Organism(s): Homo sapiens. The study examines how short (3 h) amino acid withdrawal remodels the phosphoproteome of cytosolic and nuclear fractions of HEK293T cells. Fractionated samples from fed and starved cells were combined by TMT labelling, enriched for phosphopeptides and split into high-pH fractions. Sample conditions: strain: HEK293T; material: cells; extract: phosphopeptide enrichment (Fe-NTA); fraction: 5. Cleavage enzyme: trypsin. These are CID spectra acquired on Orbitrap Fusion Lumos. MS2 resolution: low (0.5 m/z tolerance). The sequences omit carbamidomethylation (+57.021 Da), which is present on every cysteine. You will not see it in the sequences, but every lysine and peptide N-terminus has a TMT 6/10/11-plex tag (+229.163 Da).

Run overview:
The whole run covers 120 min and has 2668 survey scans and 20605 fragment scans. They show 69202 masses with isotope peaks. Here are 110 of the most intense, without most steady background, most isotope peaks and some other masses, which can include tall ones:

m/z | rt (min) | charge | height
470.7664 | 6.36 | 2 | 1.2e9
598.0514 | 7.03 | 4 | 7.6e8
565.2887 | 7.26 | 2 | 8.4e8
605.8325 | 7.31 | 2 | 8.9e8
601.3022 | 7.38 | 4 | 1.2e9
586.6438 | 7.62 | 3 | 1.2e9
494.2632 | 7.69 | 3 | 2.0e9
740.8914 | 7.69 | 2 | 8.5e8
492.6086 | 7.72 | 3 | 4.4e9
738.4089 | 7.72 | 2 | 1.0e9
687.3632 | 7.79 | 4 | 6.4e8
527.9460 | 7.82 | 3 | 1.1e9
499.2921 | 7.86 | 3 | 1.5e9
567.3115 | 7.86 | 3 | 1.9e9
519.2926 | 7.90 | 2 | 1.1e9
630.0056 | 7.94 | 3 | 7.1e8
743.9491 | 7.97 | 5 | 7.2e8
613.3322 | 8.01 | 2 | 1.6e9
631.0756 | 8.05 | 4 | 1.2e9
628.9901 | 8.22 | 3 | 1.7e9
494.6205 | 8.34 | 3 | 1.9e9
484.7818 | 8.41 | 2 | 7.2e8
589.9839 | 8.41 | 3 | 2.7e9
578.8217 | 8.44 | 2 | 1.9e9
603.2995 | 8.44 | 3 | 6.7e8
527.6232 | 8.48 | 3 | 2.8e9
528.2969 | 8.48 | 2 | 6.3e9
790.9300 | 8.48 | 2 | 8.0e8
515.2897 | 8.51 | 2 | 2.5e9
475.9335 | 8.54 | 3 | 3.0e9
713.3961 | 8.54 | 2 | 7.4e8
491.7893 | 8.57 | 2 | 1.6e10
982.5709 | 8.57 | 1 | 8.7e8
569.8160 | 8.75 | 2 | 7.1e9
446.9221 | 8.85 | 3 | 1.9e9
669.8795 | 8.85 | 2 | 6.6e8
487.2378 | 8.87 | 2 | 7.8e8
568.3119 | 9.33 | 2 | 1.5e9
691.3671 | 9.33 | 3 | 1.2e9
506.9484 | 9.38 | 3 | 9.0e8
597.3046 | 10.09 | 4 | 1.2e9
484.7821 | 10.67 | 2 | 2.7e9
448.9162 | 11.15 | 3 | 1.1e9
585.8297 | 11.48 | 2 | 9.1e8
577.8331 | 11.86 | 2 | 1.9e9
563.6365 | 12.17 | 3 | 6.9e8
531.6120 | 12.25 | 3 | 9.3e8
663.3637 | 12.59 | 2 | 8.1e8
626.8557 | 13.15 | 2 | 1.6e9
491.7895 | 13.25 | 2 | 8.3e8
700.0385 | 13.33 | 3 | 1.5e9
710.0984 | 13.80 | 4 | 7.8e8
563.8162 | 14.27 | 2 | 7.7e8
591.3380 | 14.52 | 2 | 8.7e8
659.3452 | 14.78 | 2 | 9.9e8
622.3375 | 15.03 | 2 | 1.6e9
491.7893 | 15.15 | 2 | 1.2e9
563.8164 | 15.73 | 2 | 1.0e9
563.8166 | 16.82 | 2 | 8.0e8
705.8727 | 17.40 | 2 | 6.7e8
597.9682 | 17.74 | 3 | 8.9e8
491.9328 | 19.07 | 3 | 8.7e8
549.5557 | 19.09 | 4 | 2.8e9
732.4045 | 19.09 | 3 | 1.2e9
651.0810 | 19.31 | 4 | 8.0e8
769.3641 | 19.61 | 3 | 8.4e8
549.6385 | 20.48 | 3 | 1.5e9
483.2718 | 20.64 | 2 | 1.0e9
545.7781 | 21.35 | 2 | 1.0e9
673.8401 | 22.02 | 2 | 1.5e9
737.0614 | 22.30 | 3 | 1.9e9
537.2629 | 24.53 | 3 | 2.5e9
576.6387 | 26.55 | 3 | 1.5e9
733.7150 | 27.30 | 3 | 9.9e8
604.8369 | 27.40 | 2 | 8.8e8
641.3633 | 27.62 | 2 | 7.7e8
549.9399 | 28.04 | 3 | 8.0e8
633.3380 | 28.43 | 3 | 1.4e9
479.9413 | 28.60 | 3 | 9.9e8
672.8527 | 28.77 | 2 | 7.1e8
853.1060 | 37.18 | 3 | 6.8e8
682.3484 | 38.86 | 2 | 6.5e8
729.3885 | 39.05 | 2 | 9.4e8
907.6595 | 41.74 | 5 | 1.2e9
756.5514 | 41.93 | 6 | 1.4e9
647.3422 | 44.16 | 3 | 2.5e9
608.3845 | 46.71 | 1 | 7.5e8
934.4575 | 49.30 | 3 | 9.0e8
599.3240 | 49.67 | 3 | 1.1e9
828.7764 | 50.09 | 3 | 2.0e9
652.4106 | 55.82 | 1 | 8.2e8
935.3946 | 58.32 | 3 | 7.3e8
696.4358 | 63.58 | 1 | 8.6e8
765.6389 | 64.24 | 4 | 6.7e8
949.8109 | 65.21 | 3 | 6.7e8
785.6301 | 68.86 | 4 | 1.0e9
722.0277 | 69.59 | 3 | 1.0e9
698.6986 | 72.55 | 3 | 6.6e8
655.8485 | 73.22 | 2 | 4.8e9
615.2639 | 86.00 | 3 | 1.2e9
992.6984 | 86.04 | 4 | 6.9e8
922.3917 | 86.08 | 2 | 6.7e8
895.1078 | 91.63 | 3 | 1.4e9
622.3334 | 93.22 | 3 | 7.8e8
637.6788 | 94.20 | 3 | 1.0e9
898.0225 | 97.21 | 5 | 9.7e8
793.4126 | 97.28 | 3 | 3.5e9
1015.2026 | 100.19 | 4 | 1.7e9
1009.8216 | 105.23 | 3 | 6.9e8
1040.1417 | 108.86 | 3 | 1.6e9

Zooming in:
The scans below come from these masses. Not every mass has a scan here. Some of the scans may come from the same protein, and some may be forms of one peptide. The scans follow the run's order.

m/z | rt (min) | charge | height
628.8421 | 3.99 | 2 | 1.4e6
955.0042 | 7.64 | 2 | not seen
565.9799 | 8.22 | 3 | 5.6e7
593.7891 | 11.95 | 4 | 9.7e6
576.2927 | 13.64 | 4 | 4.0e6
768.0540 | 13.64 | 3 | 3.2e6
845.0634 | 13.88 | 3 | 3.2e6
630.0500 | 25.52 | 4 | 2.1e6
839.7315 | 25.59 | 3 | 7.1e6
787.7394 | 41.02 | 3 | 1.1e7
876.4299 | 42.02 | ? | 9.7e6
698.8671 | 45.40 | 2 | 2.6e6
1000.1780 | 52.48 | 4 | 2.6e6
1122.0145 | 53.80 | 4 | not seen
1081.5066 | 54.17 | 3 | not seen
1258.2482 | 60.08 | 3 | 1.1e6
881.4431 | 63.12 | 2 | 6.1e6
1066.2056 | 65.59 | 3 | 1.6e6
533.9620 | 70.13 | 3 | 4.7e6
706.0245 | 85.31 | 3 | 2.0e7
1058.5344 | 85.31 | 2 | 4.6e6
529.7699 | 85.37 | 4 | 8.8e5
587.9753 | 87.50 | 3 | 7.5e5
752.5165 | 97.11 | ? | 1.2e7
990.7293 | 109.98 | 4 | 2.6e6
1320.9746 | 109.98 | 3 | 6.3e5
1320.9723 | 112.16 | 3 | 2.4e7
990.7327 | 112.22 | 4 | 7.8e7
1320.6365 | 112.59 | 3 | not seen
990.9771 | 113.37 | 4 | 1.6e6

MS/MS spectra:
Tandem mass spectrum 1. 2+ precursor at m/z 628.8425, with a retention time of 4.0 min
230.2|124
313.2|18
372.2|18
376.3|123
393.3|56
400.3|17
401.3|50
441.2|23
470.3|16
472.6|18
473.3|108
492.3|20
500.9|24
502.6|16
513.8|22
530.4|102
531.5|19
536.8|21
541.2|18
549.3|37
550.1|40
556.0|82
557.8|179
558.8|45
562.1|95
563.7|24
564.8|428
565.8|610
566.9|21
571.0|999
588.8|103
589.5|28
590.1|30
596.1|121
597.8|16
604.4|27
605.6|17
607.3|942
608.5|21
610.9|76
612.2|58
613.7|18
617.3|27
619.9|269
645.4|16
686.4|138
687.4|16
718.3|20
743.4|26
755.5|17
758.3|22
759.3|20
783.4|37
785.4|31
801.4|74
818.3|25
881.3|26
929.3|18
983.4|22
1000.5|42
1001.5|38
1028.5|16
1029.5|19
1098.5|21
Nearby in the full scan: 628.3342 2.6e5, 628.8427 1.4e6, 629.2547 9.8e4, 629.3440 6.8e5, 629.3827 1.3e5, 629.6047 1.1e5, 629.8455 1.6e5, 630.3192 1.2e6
Peptide matches: no reliable match

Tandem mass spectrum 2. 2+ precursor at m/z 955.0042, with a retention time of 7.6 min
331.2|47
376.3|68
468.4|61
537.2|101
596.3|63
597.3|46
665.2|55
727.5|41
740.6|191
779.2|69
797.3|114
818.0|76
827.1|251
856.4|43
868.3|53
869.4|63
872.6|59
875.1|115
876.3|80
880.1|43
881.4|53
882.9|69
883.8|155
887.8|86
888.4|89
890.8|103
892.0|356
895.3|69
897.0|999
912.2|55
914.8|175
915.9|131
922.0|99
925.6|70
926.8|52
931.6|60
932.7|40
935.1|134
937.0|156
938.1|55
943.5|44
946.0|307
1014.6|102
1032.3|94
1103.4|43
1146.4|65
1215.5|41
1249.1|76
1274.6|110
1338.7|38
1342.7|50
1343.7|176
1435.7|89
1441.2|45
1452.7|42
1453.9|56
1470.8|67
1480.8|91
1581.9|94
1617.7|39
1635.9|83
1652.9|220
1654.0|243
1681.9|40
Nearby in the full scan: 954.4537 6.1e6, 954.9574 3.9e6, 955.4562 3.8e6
Peptide matches: no reliable match

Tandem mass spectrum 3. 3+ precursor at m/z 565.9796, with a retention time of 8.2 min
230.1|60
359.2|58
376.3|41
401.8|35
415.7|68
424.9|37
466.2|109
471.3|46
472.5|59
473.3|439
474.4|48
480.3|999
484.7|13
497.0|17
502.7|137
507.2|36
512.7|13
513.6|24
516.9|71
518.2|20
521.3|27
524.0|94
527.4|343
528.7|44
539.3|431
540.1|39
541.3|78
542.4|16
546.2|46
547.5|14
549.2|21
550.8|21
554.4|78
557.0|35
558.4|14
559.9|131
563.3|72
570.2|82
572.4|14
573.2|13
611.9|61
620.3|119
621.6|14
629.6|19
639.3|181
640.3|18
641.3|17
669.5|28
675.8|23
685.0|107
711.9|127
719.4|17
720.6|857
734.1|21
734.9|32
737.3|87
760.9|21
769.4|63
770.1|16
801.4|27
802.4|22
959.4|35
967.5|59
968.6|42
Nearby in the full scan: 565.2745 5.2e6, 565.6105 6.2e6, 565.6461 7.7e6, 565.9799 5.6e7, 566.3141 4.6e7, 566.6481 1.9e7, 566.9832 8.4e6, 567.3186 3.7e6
Peptide matches:
#1 ENKEPS[+79.9663]PK | 99%
Fragment matches: 359.2 [b1], 376.3 [y1], 473.3 [y2], 474.4 [y2 13C], 480.3 [b4++], 611.9 [b7-H3PO4++], 620.3 [y7-H3PO4++], 639.3 [y4-H3PO4], 669.5 [y7++], 737.3 [y4]

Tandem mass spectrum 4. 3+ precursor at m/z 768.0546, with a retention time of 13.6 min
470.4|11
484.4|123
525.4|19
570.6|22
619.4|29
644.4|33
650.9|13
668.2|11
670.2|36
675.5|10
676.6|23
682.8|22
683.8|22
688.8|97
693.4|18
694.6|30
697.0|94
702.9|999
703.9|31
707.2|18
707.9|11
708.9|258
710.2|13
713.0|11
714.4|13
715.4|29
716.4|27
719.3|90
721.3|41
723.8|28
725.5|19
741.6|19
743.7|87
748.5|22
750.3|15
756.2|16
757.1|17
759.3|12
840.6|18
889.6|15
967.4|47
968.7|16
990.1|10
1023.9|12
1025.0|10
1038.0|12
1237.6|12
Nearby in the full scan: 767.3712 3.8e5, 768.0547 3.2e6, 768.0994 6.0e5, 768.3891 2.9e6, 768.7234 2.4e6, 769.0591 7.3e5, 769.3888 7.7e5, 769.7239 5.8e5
Peptide matches:
#1 GPKPEPPGS[+79.9663]GS[+79.9663]PAPPRR | 90%
Fragment matches: 484.4 [b5++], 619.4 [y12-H3PO4++], 644.4 [b9-H3PO4++], 723.8 [y13-H2O++]

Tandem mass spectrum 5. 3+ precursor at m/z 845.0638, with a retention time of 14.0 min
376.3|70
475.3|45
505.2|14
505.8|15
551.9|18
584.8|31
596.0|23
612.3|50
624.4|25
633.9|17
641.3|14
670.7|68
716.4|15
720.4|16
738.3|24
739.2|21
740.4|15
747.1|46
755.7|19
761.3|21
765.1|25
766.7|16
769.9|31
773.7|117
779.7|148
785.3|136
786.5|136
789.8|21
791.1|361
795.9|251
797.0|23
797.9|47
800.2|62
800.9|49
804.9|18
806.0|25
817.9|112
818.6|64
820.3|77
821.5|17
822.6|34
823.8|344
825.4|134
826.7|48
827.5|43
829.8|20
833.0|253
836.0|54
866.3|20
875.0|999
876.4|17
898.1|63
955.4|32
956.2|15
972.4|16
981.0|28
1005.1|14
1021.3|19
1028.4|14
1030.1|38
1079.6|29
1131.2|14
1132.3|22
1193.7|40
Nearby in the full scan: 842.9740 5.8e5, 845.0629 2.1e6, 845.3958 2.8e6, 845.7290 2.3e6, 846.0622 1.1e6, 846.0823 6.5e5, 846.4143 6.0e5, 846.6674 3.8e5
Peptide matches:
#1 S[+79.9663]QVNGEAGSYEM[+15.9949]TNQHVK | 85%
Fragment matches: 376.3 [y1], 475.3 [y2], 612.3 [y3], 624.4 [b3], 738.3 [b4], 769.9 [y11++], 789.8 [b12++], 791.1 [b13-H3PO4++], 981.0 [b16-H3PO4++], 1030.1 [b16++], 1079.6 [b17++]

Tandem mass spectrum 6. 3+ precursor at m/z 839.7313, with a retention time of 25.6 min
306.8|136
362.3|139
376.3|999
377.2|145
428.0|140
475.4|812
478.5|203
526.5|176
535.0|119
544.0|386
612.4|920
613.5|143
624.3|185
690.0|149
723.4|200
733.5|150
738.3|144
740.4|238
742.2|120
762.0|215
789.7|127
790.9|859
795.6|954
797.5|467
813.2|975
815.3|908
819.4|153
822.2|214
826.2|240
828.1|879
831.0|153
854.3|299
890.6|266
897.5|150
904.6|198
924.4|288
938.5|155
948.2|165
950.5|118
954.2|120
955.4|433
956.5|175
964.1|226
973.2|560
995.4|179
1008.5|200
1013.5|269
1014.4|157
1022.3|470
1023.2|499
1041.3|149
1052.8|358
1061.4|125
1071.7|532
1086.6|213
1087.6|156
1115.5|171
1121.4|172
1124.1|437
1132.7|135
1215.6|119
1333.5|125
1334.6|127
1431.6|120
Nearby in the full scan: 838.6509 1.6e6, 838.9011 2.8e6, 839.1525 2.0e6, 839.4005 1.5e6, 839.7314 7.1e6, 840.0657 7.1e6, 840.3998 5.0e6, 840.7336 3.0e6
Compared with scan 5, the neutral mass is about 16.00 Da lighter. Shared peaks include scan 5's b3, b4, y1, y2 and y3. Shifted by that mass, divided by the ion's charge: that scan's b17++ to 1071.7, y11++ to 762.0.
Peptide matches:
#1 S[+79.9663]QVNGEAGSYEMTNQHVK | 99%
Fragment matches: 306.8 [y3++], 376.3 [y1], 377.2 [y1 13C], 428.0 [y5++], 475.4 [y2], 478.5 [y6++], 544.0 [y7++], 612.4 [y3], 613.5 [y3 13C], 624.3 [b3], 690.0 [y9++], 723.4 [y4-NH3], 733.5 [y10++], 738.3 [b4], 740.4 [y4], 762.0 [y11++], 797.5 [y12++], 890.6 [y14++], 897.5 [b7-H3PO4], 904.6 [b15-H3PO4++], 924.4 [b6], 938.5 [y6-NH3 or y15-H2O++], 955.4 [y6], 956.5 [y6 13C], 973.2 [b16-H3PO4++], 995.4 [b7], 1022.3 [b16++ or b17-H3PO4++], 1061.4 [y17++], 1071.7 [b17++], 1086.6 [y7], 1087.6 [y7 13C], 1215.6 [y8], 1431.6 [b11]

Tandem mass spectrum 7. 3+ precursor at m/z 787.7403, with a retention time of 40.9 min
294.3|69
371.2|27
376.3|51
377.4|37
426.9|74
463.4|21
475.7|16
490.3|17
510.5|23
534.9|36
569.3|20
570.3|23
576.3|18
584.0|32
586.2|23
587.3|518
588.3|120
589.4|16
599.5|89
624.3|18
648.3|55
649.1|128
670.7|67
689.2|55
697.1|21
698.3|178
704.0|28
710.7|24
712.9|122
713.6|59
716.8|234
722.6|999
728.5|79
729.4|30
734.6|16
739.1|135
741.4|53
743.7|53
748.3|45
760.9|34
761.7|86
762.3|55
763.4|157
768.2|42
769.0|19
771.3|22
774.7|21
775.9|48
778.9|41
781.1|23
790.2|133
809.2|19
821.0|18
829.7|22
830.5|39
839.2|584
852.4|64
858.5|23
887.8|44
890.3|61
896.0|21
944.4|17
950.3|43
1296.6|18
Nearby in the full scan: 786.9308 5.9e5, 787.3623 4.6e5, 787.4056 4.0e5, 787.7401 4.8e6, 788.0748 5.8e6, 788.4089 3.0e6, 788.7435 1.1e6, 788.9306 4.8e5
Peptide matches:
#1 KPS[+79.9663]VSEEVQAT[+79.9663]PNK | 80%
#2 KPSVS[+79.9663]EEVQAT[+79.9663]PNK | 15%
The doubt is over which residue is modified.
Fragment matches for the leading candidate: 371.2 [y5-H3PO4++], 376.3 [y1], 426.9 [b4-H3PO4++], 534.9 [b6-H3PO4++], 570.3 [y3-NH3], 587.3 [y3 or b1], 599.5 [b7-H3PO4++], 648.3 [b7++], 649.1 [b8-H3PO4++], 698.3 [b8++], 712.9 [b9-H3PO4++], 741.4 [y5-H3PO4], 748.3 [b10-H3PO4++], 761.7 [b9++], 768.2 [y4], 790.2 [y12-H3PO4++], 852.4 [b4-H3PO4], 1296.6 [b8-H3PO4]

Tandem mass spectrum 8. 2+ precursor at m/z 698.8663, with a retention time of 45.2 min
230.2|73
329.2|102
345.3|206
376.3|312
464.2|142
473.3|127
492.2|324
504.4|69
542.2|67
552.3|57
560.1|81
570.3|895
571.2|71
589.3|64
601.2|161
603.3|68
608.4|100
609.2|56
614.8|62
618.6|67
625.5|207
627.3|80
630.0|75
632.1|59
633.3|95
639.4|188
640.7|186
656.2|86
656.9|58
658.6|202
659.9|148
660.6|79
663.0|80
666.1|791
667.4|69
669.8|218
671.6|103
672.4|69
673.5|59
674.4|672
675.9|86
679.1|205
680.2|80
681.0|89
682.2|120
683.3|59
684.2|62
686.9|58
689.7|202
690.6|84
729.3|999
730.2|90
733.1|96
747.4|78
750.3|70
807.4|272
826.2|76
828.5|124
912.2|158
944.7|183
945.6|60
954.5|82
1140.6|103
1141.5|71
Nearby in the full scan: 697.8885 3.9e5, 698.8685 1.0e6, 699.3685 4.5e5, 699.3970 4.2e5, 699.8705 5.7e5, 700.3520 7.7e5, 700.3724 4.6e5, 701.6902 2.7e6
Peptide matches:
#1 DFPAS[+79.9663]PPK | 99%
Fragment matches: 345.3 [b1], 376.3 [y1], 464.2 [a2], 473.3 [y2], 492.2 [b2], 552.3 [y3-H2O], 570.3 [y3], 589.3 [b3], 639.4 [y4-H3PO4], 689.7 [p-H2O++], 729.3 [b5-H3PO4], 730.2 [b5-H3PO4 13C], 807.4 [y6-H3PO4], 954.5 [y7-H3PO4]

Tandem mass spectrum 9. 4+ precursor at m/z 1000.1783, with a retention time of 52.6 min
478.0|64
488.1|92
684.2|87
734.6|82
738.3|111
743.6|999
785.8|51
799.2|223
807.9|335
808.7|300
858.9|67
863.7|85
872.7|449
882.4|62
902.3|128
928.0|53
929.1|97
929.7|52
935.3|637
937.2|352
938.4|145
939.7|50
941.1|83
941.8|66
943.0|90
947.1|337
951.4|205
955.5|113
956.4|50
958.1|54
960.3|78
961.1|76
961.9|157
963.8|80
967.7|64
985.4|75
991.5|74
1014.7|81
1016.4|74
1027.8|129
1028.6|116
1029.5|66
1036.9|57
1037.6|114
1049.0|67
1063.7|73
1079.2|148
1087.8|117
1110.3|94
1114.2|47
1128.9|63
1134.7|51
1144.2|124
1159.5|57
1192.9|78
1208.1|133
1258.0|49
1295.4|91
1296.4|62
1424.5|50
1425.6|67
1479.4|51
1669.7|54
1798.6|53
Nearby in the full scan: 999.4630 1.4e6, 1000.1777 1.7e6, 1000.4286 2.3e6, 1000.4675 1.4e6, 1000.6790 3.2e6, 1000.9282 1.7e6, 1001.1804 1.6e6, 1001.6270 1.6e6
Peptide matches:
#1 EEPVS[+79.9663]EEGEEDEEQEAEEEPMDTSPSGLHSK | 90%
Fragment matches: 478.0 [y7++], 488.1 [b2], 684.2 [b4], 734.6 [y18+++], 743.6 [y12++], 807.9 [y13++], 858.9 [y21+++], 872.7 [y14++], 882.4 [b6-H3PO4], 928.0 [y15-H2O++], 937.2 [y15++], 1014.7 [b16-H3PO4++], 1027.8 [b15++], 1036.9 [y17++], 1063.7 [b16++], 1079.2 [b17-H3PO4++], 1208.1 [b19-H3PO4++ or y30-H2O+++], 1295.4 [b9], 1296.4 [b9 13C], 1424.5 [b10]

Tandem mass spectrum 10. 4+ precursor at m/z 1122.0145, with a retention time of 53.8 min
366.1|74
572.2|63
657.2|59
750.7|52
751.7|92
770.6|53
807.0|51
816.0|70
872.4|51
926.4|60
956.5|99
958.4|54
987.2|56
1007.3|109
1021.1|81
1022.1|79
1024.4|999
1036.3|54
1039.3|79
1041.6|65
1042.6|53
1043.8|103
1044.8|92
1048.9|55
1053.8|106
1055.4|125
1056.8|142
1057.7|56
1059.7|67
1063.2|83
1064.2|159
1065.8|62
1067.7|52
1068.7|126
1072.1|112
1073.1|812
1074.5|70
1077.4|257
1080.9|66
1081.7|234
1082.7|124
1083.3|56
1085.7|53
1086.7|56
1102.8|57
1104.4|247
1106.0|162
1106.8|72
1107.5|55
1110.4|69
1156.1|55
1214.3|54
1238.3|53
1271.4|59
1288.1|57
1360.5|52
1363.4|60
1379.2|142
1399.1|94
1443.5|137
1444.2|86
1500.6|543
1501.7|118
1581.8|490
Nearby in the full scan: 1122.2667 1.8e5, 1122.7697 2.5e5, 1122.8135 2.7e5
Peptide matches:
#1 IKEEPVS[+79.9663]EEGEEDEEQEAEEEPM[+15.9949]DTSPSGLHSK isolated at M+1 | 90%
#2 IKEEPVS[+79.9663]EEGEEDEEQ[+0.9840]EAEEEPM[+15.9949]DTSPSGLHSK | 5%
The extra dalton could be deamidation or an isotope peak.
Fragment matches for the leading candidate: 751.7 [y12++], 816.0 [y13++], 956.5 [b13-H3PO4++], 958.4 [b4], 1021.1 [b14-H3PO4++], 1041.6 [y8], 1042.6 [y8 13C], 1055.4 [y26+++ or b5], 1085.7 [b15-H3PO4++], 1214.3 [b17-H3PO4++], 1238.3 [y20++], 1363.4 [b19++], 1443.5 [b21-H3PO4++], 1444.2 [y24-H2O++], 1581.8 [y26++]

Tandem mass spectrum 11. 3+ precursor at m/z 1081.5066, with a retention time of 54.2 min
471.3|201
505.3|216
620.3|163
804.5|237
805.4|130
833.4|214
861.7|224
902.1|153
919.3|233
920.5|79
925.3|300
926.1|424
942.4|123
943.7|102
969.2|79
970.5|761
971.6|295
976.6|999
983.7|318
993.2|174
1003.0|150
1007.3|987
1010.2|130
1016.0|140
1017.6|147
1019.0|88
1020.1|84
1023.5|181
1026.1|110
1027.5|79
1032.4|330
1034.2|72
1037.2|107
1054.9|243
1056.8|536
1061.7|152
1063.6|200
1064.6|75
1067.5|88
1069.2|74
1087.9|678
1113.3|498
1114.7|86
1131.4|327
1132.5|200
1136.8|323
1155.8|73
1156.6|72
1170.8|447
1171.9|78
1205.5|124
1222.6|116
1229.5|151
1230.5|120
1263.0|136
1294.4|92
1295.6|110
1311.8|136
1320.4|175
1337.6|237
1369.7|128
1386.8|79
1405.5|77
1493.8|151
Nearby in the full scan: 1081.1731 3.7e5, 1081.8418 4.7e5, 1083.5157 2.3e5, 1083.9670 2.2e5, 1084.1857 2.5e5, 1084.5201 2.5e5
Peptide matches:
#1 AGIPQHHPPMAQN[+0.9840]LQYPDDS[+79.9663]DDEK | 70%
#2 AGIPQHHPPMAQ[+0.9840]NLQYPDDS[+79.9663]DDEK | 15%
Fragment matches for the leading candidate: 471.3 [b3], 505.3 [y2], 620.3 [y3], 833.4 [b6], 926.1 [b15++], 970.5 [b7], 971.6 [b7 13C], 1007.3 [b16++], 1067.5 [b8], 1113.3 [b18++], 1131.4 [y8-H3PO4], 1136.8 [y17++], 1170.8 [b19++], 1205.5 [y18++ or b20-H3PO4++], 1229.5 [y8], 1230.5 [y8 13C], 1263.0 [b21-H3PO4++], 1295.6 [b10], 1369.7 [b22++], 1386.8 [y21++]

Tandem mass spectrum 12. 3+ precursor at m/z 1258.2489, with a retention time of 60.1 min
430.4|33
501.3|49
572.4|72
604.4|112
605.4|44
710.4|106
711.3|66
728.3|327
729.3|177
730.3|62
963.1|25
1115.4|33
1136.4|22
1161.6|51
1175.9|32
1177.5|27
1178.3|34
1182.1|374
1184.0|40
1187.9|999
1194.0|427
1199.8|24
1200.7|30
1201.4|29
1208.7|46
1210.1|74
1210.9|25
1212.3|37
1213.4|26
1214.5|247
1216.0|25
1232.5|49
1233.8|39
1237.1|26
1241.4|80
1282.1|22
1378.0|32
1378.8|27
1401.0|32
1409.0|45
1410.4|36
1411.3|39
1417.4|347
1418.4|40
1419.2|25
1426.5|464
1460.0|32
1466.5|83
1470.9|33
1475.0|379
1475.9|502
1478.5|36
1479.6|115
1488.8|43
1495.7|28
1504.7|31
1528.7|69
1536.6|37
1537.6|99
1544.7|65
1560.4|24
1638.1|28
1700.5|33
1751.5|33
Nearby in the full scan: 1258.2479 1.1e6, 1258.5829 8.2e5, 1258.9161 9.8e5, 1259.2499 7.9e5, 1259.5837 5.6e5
Peptide matches: no reliable match

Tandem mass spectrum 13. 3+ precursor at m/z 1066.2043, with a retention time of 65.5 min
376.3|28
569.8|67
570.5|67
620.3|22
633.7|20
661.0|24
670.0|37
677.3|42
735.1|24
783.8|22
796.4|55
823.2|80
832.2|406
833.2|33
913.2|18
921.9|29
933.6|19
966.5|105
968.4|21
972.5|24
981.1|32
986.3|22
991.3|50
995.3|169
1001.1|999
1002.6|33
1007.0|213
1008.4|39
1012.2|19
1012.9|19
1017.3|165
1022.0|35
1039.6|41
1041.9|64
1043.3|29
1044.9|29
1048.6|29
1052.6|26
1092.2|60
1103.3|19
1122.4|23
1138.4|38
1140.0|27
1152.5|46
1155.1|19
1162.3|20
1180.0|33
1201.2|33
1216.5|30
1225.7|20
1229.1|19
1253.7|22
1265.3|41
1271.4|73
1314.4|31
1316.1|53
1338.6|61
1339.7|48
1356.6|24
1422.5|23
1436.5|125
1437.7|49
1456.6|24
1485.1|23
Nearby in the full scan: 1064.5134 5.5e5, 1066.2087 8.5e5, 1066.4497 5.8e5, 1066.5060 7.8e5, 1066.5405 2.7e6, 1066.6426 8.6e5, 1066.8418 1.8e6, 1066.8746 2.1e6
Peptide matches:
#1 AASS[+79.9663]DQLRDNS[+79.9663]PPPAFKPEPPK | 50%
#2 AAS[+79.9663]SDQLRDNS[+79.9663]PPPAFKPEPPK | 45%
The doubt is over which residue is modified.
Fragment matches for the leading candidate: 376.3 [y1], 569.8 [b8++], 796.4 [y5], 832.2 [y11++], 966.5 [y21+++], 972.5 [y13++], 981.1 [y14-H3PO4++], 1138.4 [b8], 1253.7 [b9], 1265.3 [b19-H3PO4++], 1436.5 [b11-H3PO4]

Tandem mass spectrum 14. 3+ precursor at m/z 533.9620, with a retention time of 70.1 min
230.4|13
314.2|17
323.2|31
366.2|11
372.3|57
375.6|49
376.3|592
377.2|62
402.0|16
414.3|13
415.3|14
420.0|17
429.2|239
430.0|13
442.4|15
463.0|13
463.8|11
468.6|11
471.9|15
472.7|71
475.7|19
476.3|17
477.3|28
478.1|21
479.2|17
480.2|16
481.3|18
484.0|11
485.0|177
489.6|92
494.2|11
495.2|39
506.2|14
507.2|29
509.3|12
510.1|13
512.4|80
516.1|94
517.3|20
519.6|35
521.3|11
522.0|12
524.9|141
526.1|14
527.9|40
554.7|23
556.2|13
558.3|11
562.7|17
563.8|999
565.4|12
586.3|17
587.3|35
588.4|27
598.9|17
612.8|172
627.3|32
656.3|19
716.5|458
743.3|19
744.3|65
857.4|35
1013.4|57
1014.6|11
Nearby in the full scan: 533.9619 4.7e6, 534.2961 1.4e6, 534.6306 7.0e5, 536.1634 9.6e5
Peptide matches:
#1 NETGLLSS[+79.9663]IK | 70%
#2 NETGLLS[+79.9663]SIK | 30%
The doubt is over which residue is modified.
Fragment matches for the leading candidate: 323.2 [y4-H3PO4++], 372.3 [y4++], 376.3 [y1], 377.2 [y1 13C], 429.2 [b6++ or y5++], 472.7 [b7++], 485.0 [y6++], 489.6 [y2], 507.2 [b8-H3PO4++], 563.8 [b9-H3PO4++], 612.8 [b9++], 744.3 [b5], 857.4 [b6], 1013.4 [b8-H3PO4], 1014.6 [b8-H3PO4 13C]

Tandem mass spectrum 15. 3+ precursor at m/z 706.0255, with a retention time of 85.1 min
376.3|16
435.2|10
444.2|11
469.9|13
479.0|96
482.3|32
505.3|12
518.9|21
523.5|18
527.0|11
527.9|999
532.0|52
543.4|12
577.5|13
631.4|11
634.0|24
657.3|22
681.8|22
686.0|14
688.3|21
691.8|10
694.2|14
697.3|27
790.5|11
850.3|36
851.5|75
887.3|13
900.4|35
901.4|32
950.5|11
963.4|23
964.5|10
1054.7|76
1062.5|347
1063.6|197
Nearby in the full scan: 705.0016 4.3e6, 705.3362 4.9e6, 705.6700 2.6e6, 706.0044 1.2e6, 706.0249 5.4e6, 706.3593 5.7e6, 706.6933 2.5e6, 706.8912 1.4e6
Peptide matches:
#1 TQFEDLVPS[+79.9663]PTSEK | 90%
Fragment matches: 479.0 [y7-H3PO4++ or y6++], 518.9 [y7-H2O++], 527.9 [y7++], 532.0 [b7++], 634.0 [y9++], 850.3 [b5], 963.4 [b6], 964.5 [b6 13C], 1054.7 [y7], 1062.5 [b7], 1063.6 [b7 13C]

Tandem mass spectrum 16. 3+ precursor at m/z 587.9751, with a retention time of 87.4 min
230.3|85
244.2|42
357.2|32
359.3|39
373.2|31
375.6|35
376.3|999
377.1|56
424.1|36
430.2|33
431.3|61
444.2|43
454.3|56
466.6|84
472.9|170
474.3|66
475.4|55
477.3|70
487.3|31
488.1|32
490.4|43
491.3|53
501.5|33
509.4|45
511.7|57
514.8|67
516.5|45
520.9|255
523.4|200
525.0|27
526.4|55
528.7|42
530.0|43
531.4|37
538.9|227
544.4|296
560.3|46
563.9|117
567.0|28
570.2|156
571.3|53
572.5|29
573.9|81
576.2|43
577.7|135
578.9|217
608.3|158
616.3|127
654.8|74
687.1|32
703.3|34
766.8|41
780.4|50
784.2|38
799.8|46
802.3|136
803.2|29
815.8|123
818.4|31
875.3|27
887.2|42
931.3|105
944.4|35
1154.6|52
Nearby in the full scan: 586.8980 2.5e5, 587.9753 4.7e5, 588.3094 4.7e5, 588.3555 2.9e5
Peptide matches:
#1 AS[+79.9663]PPPQGPLPGPPGAL | 90%
Fragment matches: 357.2 [y4], 454.3 [y5], 577.7 [b9++ or b10-H3PO4++], 608.3 [y7], 780.4 [b14++], 815.8 [b15++], 818.4 [y9], 944.4 [b7], 1154.6 [b9]

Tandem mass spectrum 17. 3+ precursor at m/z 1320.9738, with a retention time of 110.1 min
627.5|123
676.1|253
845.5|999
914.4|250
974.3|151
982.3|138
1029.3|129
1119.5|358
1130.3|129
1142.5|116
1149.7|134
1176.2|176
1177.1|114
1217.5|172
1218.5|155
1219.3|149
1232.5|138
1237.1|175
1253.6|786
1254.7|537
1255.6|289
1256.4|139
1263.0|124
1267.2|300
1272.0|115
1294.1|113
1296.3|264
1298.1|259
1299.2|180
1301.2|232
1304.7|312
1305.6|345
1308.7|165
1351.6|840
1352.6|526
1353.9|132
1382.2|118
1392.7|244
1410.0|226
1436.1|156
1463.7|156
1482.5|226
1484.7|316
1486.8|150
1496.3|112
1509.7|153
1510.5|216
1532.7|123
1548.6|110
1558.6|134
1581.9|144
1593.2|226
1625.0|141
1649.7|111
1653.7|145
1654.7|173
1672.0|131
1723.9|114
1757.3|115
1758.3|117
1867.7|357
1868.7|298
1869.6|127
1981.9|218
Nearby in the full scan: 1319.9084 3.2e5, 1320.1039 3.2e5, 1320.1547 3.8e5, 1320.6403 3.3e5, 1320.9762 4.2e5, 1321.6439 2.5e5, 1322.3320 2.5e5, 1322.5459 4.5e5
Peptide matches:
#1 ETINNLDTSSSDFTILQEIEEPS[+79.9663]LEPENEK isolated at M+1 | 90%
Fragment matches: 845.5 [y5], 914.4 [b6], 974.3 [y6], 982.3 [b16-H2O++], 1119.5 [b18++], 1176.2 [b19++], 1217.5 [b9], 1218.5 [b9 13C], 1253.6 [y9-H3PO4], 1296.3 [b21-H2O++], 1304.7 [b10], 1305.6 [b21++], 1351.6 [y9], 1352.6 [y9 13C], 1463.7 [y10-NH3], 1484.7 [b24-H2O++], 1558.6 [b25++], 1653.7 [b13], 1654.7 [b13 13C]

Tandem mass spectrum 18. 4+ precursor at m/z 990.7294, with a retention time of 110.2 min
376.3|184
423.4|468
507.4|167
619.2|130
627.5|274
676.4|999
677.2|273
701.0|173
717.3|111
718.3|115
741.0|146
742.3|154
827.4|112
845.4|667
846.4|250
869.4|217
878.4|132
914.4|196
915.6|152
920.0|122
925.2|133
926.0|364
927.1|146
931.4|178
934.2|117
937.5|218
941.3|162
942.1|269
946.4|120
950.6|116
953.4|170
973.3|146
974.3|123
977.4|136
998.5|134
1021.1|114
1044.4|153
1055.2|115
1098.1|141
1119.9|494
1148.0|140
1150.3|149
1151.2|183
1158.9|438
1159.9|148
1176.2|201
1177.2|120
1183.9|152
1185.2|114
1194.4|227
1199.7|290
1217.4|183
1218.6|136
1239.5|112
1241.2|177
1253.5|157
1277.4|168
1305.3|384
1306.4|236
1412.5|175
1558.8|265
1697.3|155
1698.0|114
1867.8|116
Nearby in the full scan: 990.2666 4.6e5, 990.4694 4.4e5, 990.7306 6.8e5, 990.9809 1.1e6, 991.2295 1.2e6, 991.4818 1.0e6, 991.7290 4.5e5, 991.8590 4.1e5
Peptide matches:
#1 ETINNLDTSSSDFTILQEIEEPS[+79.9663]LEPENEK | 90%
Fragment matches: 376.3 [y1], 423.4 [y5++], 619.2 [y3], 676.4 [y9++], 741.0 [y10++], 827.4 [y5-H2O or b13++], 845.4 [y5], 846.4 [y5 13C], 914.4 [b6], 1055.2 [b17++], 1119.9 [b18++], 1176.2 [b19++], 1199.7 [b9-H2O], 1253.5 [y9-H3PO4], 1305.3 [b21++], 1867.8 [b15]

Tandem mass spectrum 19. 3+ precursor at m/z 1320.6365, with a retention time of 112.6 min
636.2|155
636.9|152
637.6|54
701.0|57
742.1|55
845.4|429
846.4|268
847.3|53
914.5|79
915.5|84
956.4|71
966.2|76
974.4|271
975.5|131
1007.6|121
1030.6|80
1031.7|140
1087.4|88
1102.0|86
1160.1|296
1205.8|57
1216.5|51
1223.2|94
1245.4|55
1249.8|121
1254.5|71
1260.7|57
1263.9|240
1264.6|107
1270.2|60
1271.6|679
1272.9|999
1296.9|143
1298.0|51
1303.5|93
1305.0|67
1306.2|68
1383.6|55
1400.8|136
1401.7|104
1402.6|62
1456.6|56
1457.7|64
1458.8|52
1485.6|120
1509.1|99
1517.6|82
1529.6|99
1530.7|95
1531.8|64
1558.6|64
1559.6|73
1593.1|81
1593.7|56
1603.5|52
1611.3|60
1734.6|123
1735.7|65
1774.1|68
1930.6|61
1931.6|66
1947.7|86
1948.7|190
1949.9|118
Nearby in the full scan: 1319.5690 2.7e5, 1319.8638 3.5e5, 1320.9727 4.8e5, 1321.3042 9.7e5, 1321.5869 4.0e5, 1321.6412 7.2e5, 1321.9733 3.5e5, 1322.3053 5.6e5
Peptide matches:
#1 ETINNLDTS[+79.9663]SSDFTILQEIEEPSLEPENEK | 20%
#2 ETINNLDTSSS[+79.9663]DFTILQEIEEPSLEPENEK | 20%
#3 ETINNLDT[+79.9663]SSSDFTILQEIEEPSLEPENEK | 15%
#4 ETINNLDTSS[+79.9663]SDFTILQEIEEPSLEPENEK | 15%
The doubt is over which residue is modified.
Fragment matches for the leading candidate: 636.2 [y9++], 701.0 [y10++], 845.4 [y5], 846.4 [y5 13C], 914.5 [b6], 956.4 [y6-H2O], 974.4 [y6], 975.5 [y6 13C], 1087.4 [y7], 1216.5 [b19++], 1254.5 [y9-NH3], 1271.6 [y9], 1383.6 [y10-NH3], 1400.8 [y10], 1401.7 [y10 13C], 1509.1 [b25-H3PO4++], 1529.6 [y11], 1530.7 [y11 13C], 1947.7 [b15]

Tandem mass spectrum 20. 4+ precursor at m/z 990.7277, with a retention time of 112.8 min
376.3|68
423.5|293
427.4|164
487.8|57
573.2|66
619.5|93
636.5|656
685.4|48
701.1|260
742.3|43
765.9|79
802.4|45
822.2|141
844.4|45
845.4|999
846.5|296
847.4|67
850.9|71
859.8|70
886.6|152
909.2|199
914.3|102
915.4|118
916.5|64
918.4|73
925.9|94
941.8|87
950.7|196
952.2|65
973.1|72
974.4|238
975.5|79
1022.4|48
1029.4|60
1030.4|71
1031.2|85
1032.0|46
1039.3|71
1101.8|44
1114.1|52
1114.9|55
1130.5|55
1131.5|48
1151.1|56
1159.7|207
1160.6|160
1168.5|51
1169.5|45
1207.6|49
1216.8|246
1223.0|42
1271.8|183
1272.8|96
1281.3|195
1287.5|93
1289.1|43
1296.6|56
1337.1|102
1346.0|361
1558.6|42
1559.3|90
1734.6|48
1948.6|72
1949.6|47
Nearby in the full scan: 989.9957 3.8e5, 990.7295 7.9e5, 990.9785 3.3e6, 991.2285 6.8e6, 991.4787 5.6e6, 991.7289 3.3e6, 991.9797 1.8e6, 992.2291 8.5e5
Peptide matches:
#1 ETINNLDTS[+79.9663]SSDFTILQEIEEPSLEPENEK | 35%
#2 ETINNLDTSS[+79.9663]SDFTILQEIEEPSLEPENEK | 25%
#3 ETINNLDTSSS[+79.9663]DFTILQEIEEPSLEPENEK | 25%
#4 ETINNLDTSSSDFT[+79.9663]ILQEIEEPSLEPENEK | 5%
The doubt is over which residue is modified.
Fragment matches for the leading candidate: 376.3 [y1], 423.5 [y5++], 487.8 [y6++], 573.2 [b3], 619.5 [y3], 636.5 [y9++], 701.1 [y10++], 822.2 [y12++], 845.4 [y5], 846.5 [y5 13C], 886.6 [y13++ or a6], 914.3 [b6], 925.9 [b15-H3PO4++], 950.7 [y14++], 974.4 [y6 or b15++], 1029.4 [b7], 1031.2 [b16++], 1114.1 [y17++], 1130.5 [b8], 1131.5 [b8 13C], 1159.7 [b18++], 1271.8 [y9 or b20-H2O++]

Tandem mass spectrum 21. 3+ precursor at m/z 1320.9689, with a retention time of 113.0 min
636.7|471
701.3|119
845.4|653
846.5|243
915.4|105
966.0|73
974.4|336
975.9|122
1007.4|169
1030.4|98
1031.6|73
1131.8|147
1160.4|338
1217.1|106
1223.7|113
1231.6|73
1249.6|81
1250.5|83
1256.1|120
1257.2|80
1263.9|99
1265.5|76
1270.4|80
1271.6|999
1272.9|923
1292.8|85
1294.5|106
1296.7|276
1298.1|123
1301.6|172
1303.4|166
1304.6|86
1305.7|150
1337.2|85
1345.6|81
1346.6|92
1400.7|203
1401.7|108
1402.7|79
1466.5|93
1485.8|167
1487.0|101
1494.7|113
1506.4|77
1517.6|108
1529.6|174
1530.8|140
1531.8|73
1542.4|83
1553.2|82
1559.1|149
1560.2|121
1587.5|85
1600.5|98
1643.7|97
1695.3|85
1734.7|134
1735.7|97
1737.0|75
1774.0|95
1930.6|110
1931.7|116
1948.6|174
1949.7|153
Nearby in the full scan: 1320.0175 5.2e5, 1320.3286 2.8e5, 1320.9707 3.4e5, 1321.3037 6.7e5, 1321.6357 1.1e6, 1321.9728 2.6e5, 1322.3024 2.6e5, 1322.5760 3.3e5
Peptide matches:
#1 ETINN[+0.9840]LDTSSSDFT[+79.9663]ILQEIEEPSLEPENEK | 40%
#2 ETIN[+0.9840]NLDTSSSDFT[+79.9663]ILQEIEEPSLEPENEK | 40%
Fragment matches for the leading candidate: 636.7 [y9++], 845.4 [y5], 846.5 [y5 13C], 915.4 [b6], 966.0 [b15-H2O++], 974.4 [y6], 1007.4 [y15++], 1030.4 [b7], 1160.4 [b18++], 1271.6 [y9], 1296.7 [b21-H3PO4++], 1305.7 [b10], 1345.6 [b21++ or b22-H3PO4++], 1400.7 [y10], 1401.7 [y10 13C], 1466.5 [y23++], 1529.6 [y11], 1530.8 [y11 13C], 1559.1 [b25++]

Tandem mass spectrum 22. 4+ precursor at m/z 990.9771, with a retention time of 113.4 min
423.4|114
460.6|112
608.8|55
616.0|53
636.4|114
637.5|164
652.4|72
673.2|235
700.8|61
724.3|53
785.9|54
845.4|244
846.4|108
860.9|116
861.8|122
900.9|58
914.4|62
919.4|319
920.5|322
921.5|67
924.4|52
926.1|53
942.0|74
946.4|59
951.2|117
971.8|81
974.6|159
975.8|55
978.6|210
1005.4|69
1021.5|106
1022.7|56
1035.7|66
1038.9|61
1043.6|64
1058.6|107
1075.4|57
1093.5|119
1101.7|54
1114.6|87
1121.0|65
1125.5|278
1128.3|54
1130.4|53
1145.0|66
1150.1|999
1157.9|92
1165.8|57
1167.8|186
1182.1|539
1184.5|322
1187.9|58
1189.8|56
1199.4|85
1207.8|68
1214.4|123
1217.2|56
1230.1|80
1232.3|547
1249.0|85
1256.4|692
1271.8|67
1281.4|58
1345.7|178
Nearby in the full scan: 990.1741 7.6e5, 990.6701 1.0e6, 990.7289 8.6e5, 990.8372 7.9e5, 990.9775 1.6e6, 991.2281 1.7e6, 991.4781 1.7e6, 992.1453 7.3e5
Peptide matches:
#1 ETINNLDTSSS[+79.9663]DFTILQEIEEPSLEPENEK isolated at M+1 | 15%
#2 ETINNLDTSS[+79.9663]SDFTILQEIEEPSLEPENEK isolated at M+1 | 15%
#3 ETINNLDTS[+79.9663]SSDFTILQEIEEPSLEPENEK isolated at M+1 | 10%
#4 ETINNLDTSSSDFT[+79.9663]ILQEIEEPSLEPENEK isolated at M+1 | 5%
The doubt is over which residue is modified.
Fragment matches for the leading candidate: 423.4 [y5++], 460.6 [b2], 636.4 [y9++], 845.4 [y5], 846.4 [y5 13C], 974.6 [y6], 975.8 [y6 13C], 1114.6 [y17++], 1187.9 [y18++], 1189.8 [a9], 1271.8 [y9]

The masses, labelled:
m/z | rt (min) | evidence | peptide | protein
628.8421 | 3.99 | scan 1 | not assigned | -
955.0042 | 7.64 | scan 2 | not assigned | -
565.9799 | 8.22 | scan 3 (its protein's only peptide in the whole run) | ENKEPS[+79.9663]PK | MYO9A (rests on one peptide)
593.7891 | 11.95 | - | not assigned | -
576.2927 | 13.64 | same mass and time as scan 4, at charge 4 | GPKPEPPGS[+79.9663]GS[+79.9663]PAPPRR | GPATCH8
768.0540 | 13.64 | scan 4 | GPKPEPPGS[+79.9663]GS[+79.9663]PAPPRR | GPATCH8
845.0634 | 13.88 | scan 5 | S[+79.9663]QVNGEAGSYEM[+15.9949]TNQHVK | CTDSPL2
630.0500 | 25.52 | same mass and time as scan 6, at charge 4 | S[+79.9663]QVNGEAGSYEMTNQHVK | CTDSPL2
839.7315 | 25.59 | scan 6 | S[+79.9663]QVNGEAGSYEMTNQHVK | CTDSPL2
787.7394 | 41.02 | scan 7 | KPS[+79.9663]VSEEVQAT[+79.9663]PNK (site uncertain) | GPATCH8
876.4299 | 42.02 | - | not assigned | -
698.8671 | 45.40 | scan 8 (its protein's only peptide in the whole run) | DFPAS[+79.9663]PPK | UBE2S (rests on one peptide)
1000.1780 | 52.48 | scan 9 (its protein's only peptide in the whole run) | EEPVS[+79.9663]EEGEEDEEQEAEEEPMDTSPSGLHSK | POLR3E (rests on one peptide)
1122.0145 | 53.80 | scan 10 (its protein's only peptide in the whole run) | IKEEPVS[+79.9663]EEGEEDEEQEAEEEPM[+15.9949]DTSPSGLHSK isolated at M+1 | POLR3E (rests on one peptide)
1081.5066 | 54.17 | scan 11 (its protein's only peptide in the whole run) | AGIPQHHPPMAQN[+0.9840]LQYPDDS[+79.9663]DDEK (uncertain) | NECTIN1 (rests on one peptide)
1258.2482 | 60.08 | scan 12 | not assigned | -
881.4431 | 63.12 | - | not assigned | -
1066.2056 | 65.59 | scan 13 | AASS[+79.9663]DQLRDNS[+79.9663]PPPAFKPEPPK (site uncertain) | TJP2
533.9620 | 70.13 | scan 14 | NETGLLSS[+79.9663]IK (site uncertain) | CTDSPL2
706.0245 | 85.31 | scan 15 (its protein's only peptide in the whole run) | TQFEDLVPS[+79.9663]PTSEK | DTNA (rests on one peptide)
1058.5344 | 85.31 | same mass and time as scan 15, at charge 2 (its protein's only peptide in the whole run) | TQFEDLVPS[+79.9663]PTSEK | DTNA (rests on one peptide)
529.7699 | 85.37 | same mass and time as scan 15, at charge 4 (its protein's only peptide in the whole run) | TQFEDLVPS[+79.9663]PTSEK | DTNA (rests on one peptide)
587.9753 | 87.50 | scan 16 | AS[+79.9663]PPPQGPLPGPPGAL | OTUD5
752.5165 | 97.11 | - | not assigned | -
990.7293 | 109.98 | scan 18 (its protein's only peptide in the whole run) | ETINNLDTSSSDFTILQEIEEPS[+79.9663]LEPENEK | SAFB (rests on one peptide)
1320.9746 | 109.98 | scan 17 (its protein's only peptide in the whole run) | ETINNLDTSSSDFTILQEIEEPS[+79.9663]LEPENEK isolated at M+1 | SAFB (rests on one peptide)
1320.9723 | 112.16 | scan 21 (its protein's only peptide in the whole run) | ETINN[+0.9840]LDTSSSDFT[+79.9663]ILQEIEEPSLEPENEK (uncertain) | SAFB (rests on one peptide)
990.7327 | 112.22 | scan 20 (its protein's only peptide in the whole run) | ETINNLDTS[+79.9663]SSDFTILQEIEEPSLEPENEK (site uncertain) | SAFB (rests on one peptide)
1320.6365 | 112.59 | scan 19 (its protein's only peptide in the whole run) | ETINNLDTS[+79.9663]SSDFTILQEIEEPSLEPENEK (only a guess) | SAFB, if the peptide is right (rests on one peptide)
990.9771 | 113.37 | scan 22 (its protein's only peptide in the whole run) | ETINNLDTSSS[+79.9663]DFTILQEIEEPSLEPENEK isolated at M+1 (only a guess) | SAFB, if the peptide is right (rests on one peptide)

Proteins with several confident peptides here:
- Scans 4 and 7: 2 peptides of G patch domain-containing protein 8 (GPATCH8, Q9UKJ3). These scans cover residues 730-746 and 1105-1118 of its 1502 residues.
- Scans 5, 6 and 14: 2 peptides of CTD small phosphatase-like protein 2 (CTDSPL2, Q05D32). These scans cover residues 44-53 and 104-121 of its 466 residues.
- Scans 9 and 10: 2 peptides of DNA-directed RNA polymerase III subunit RPC5 (POLR3E, Q9NVU0). These scans cover residues 497-529 of its 708 residues.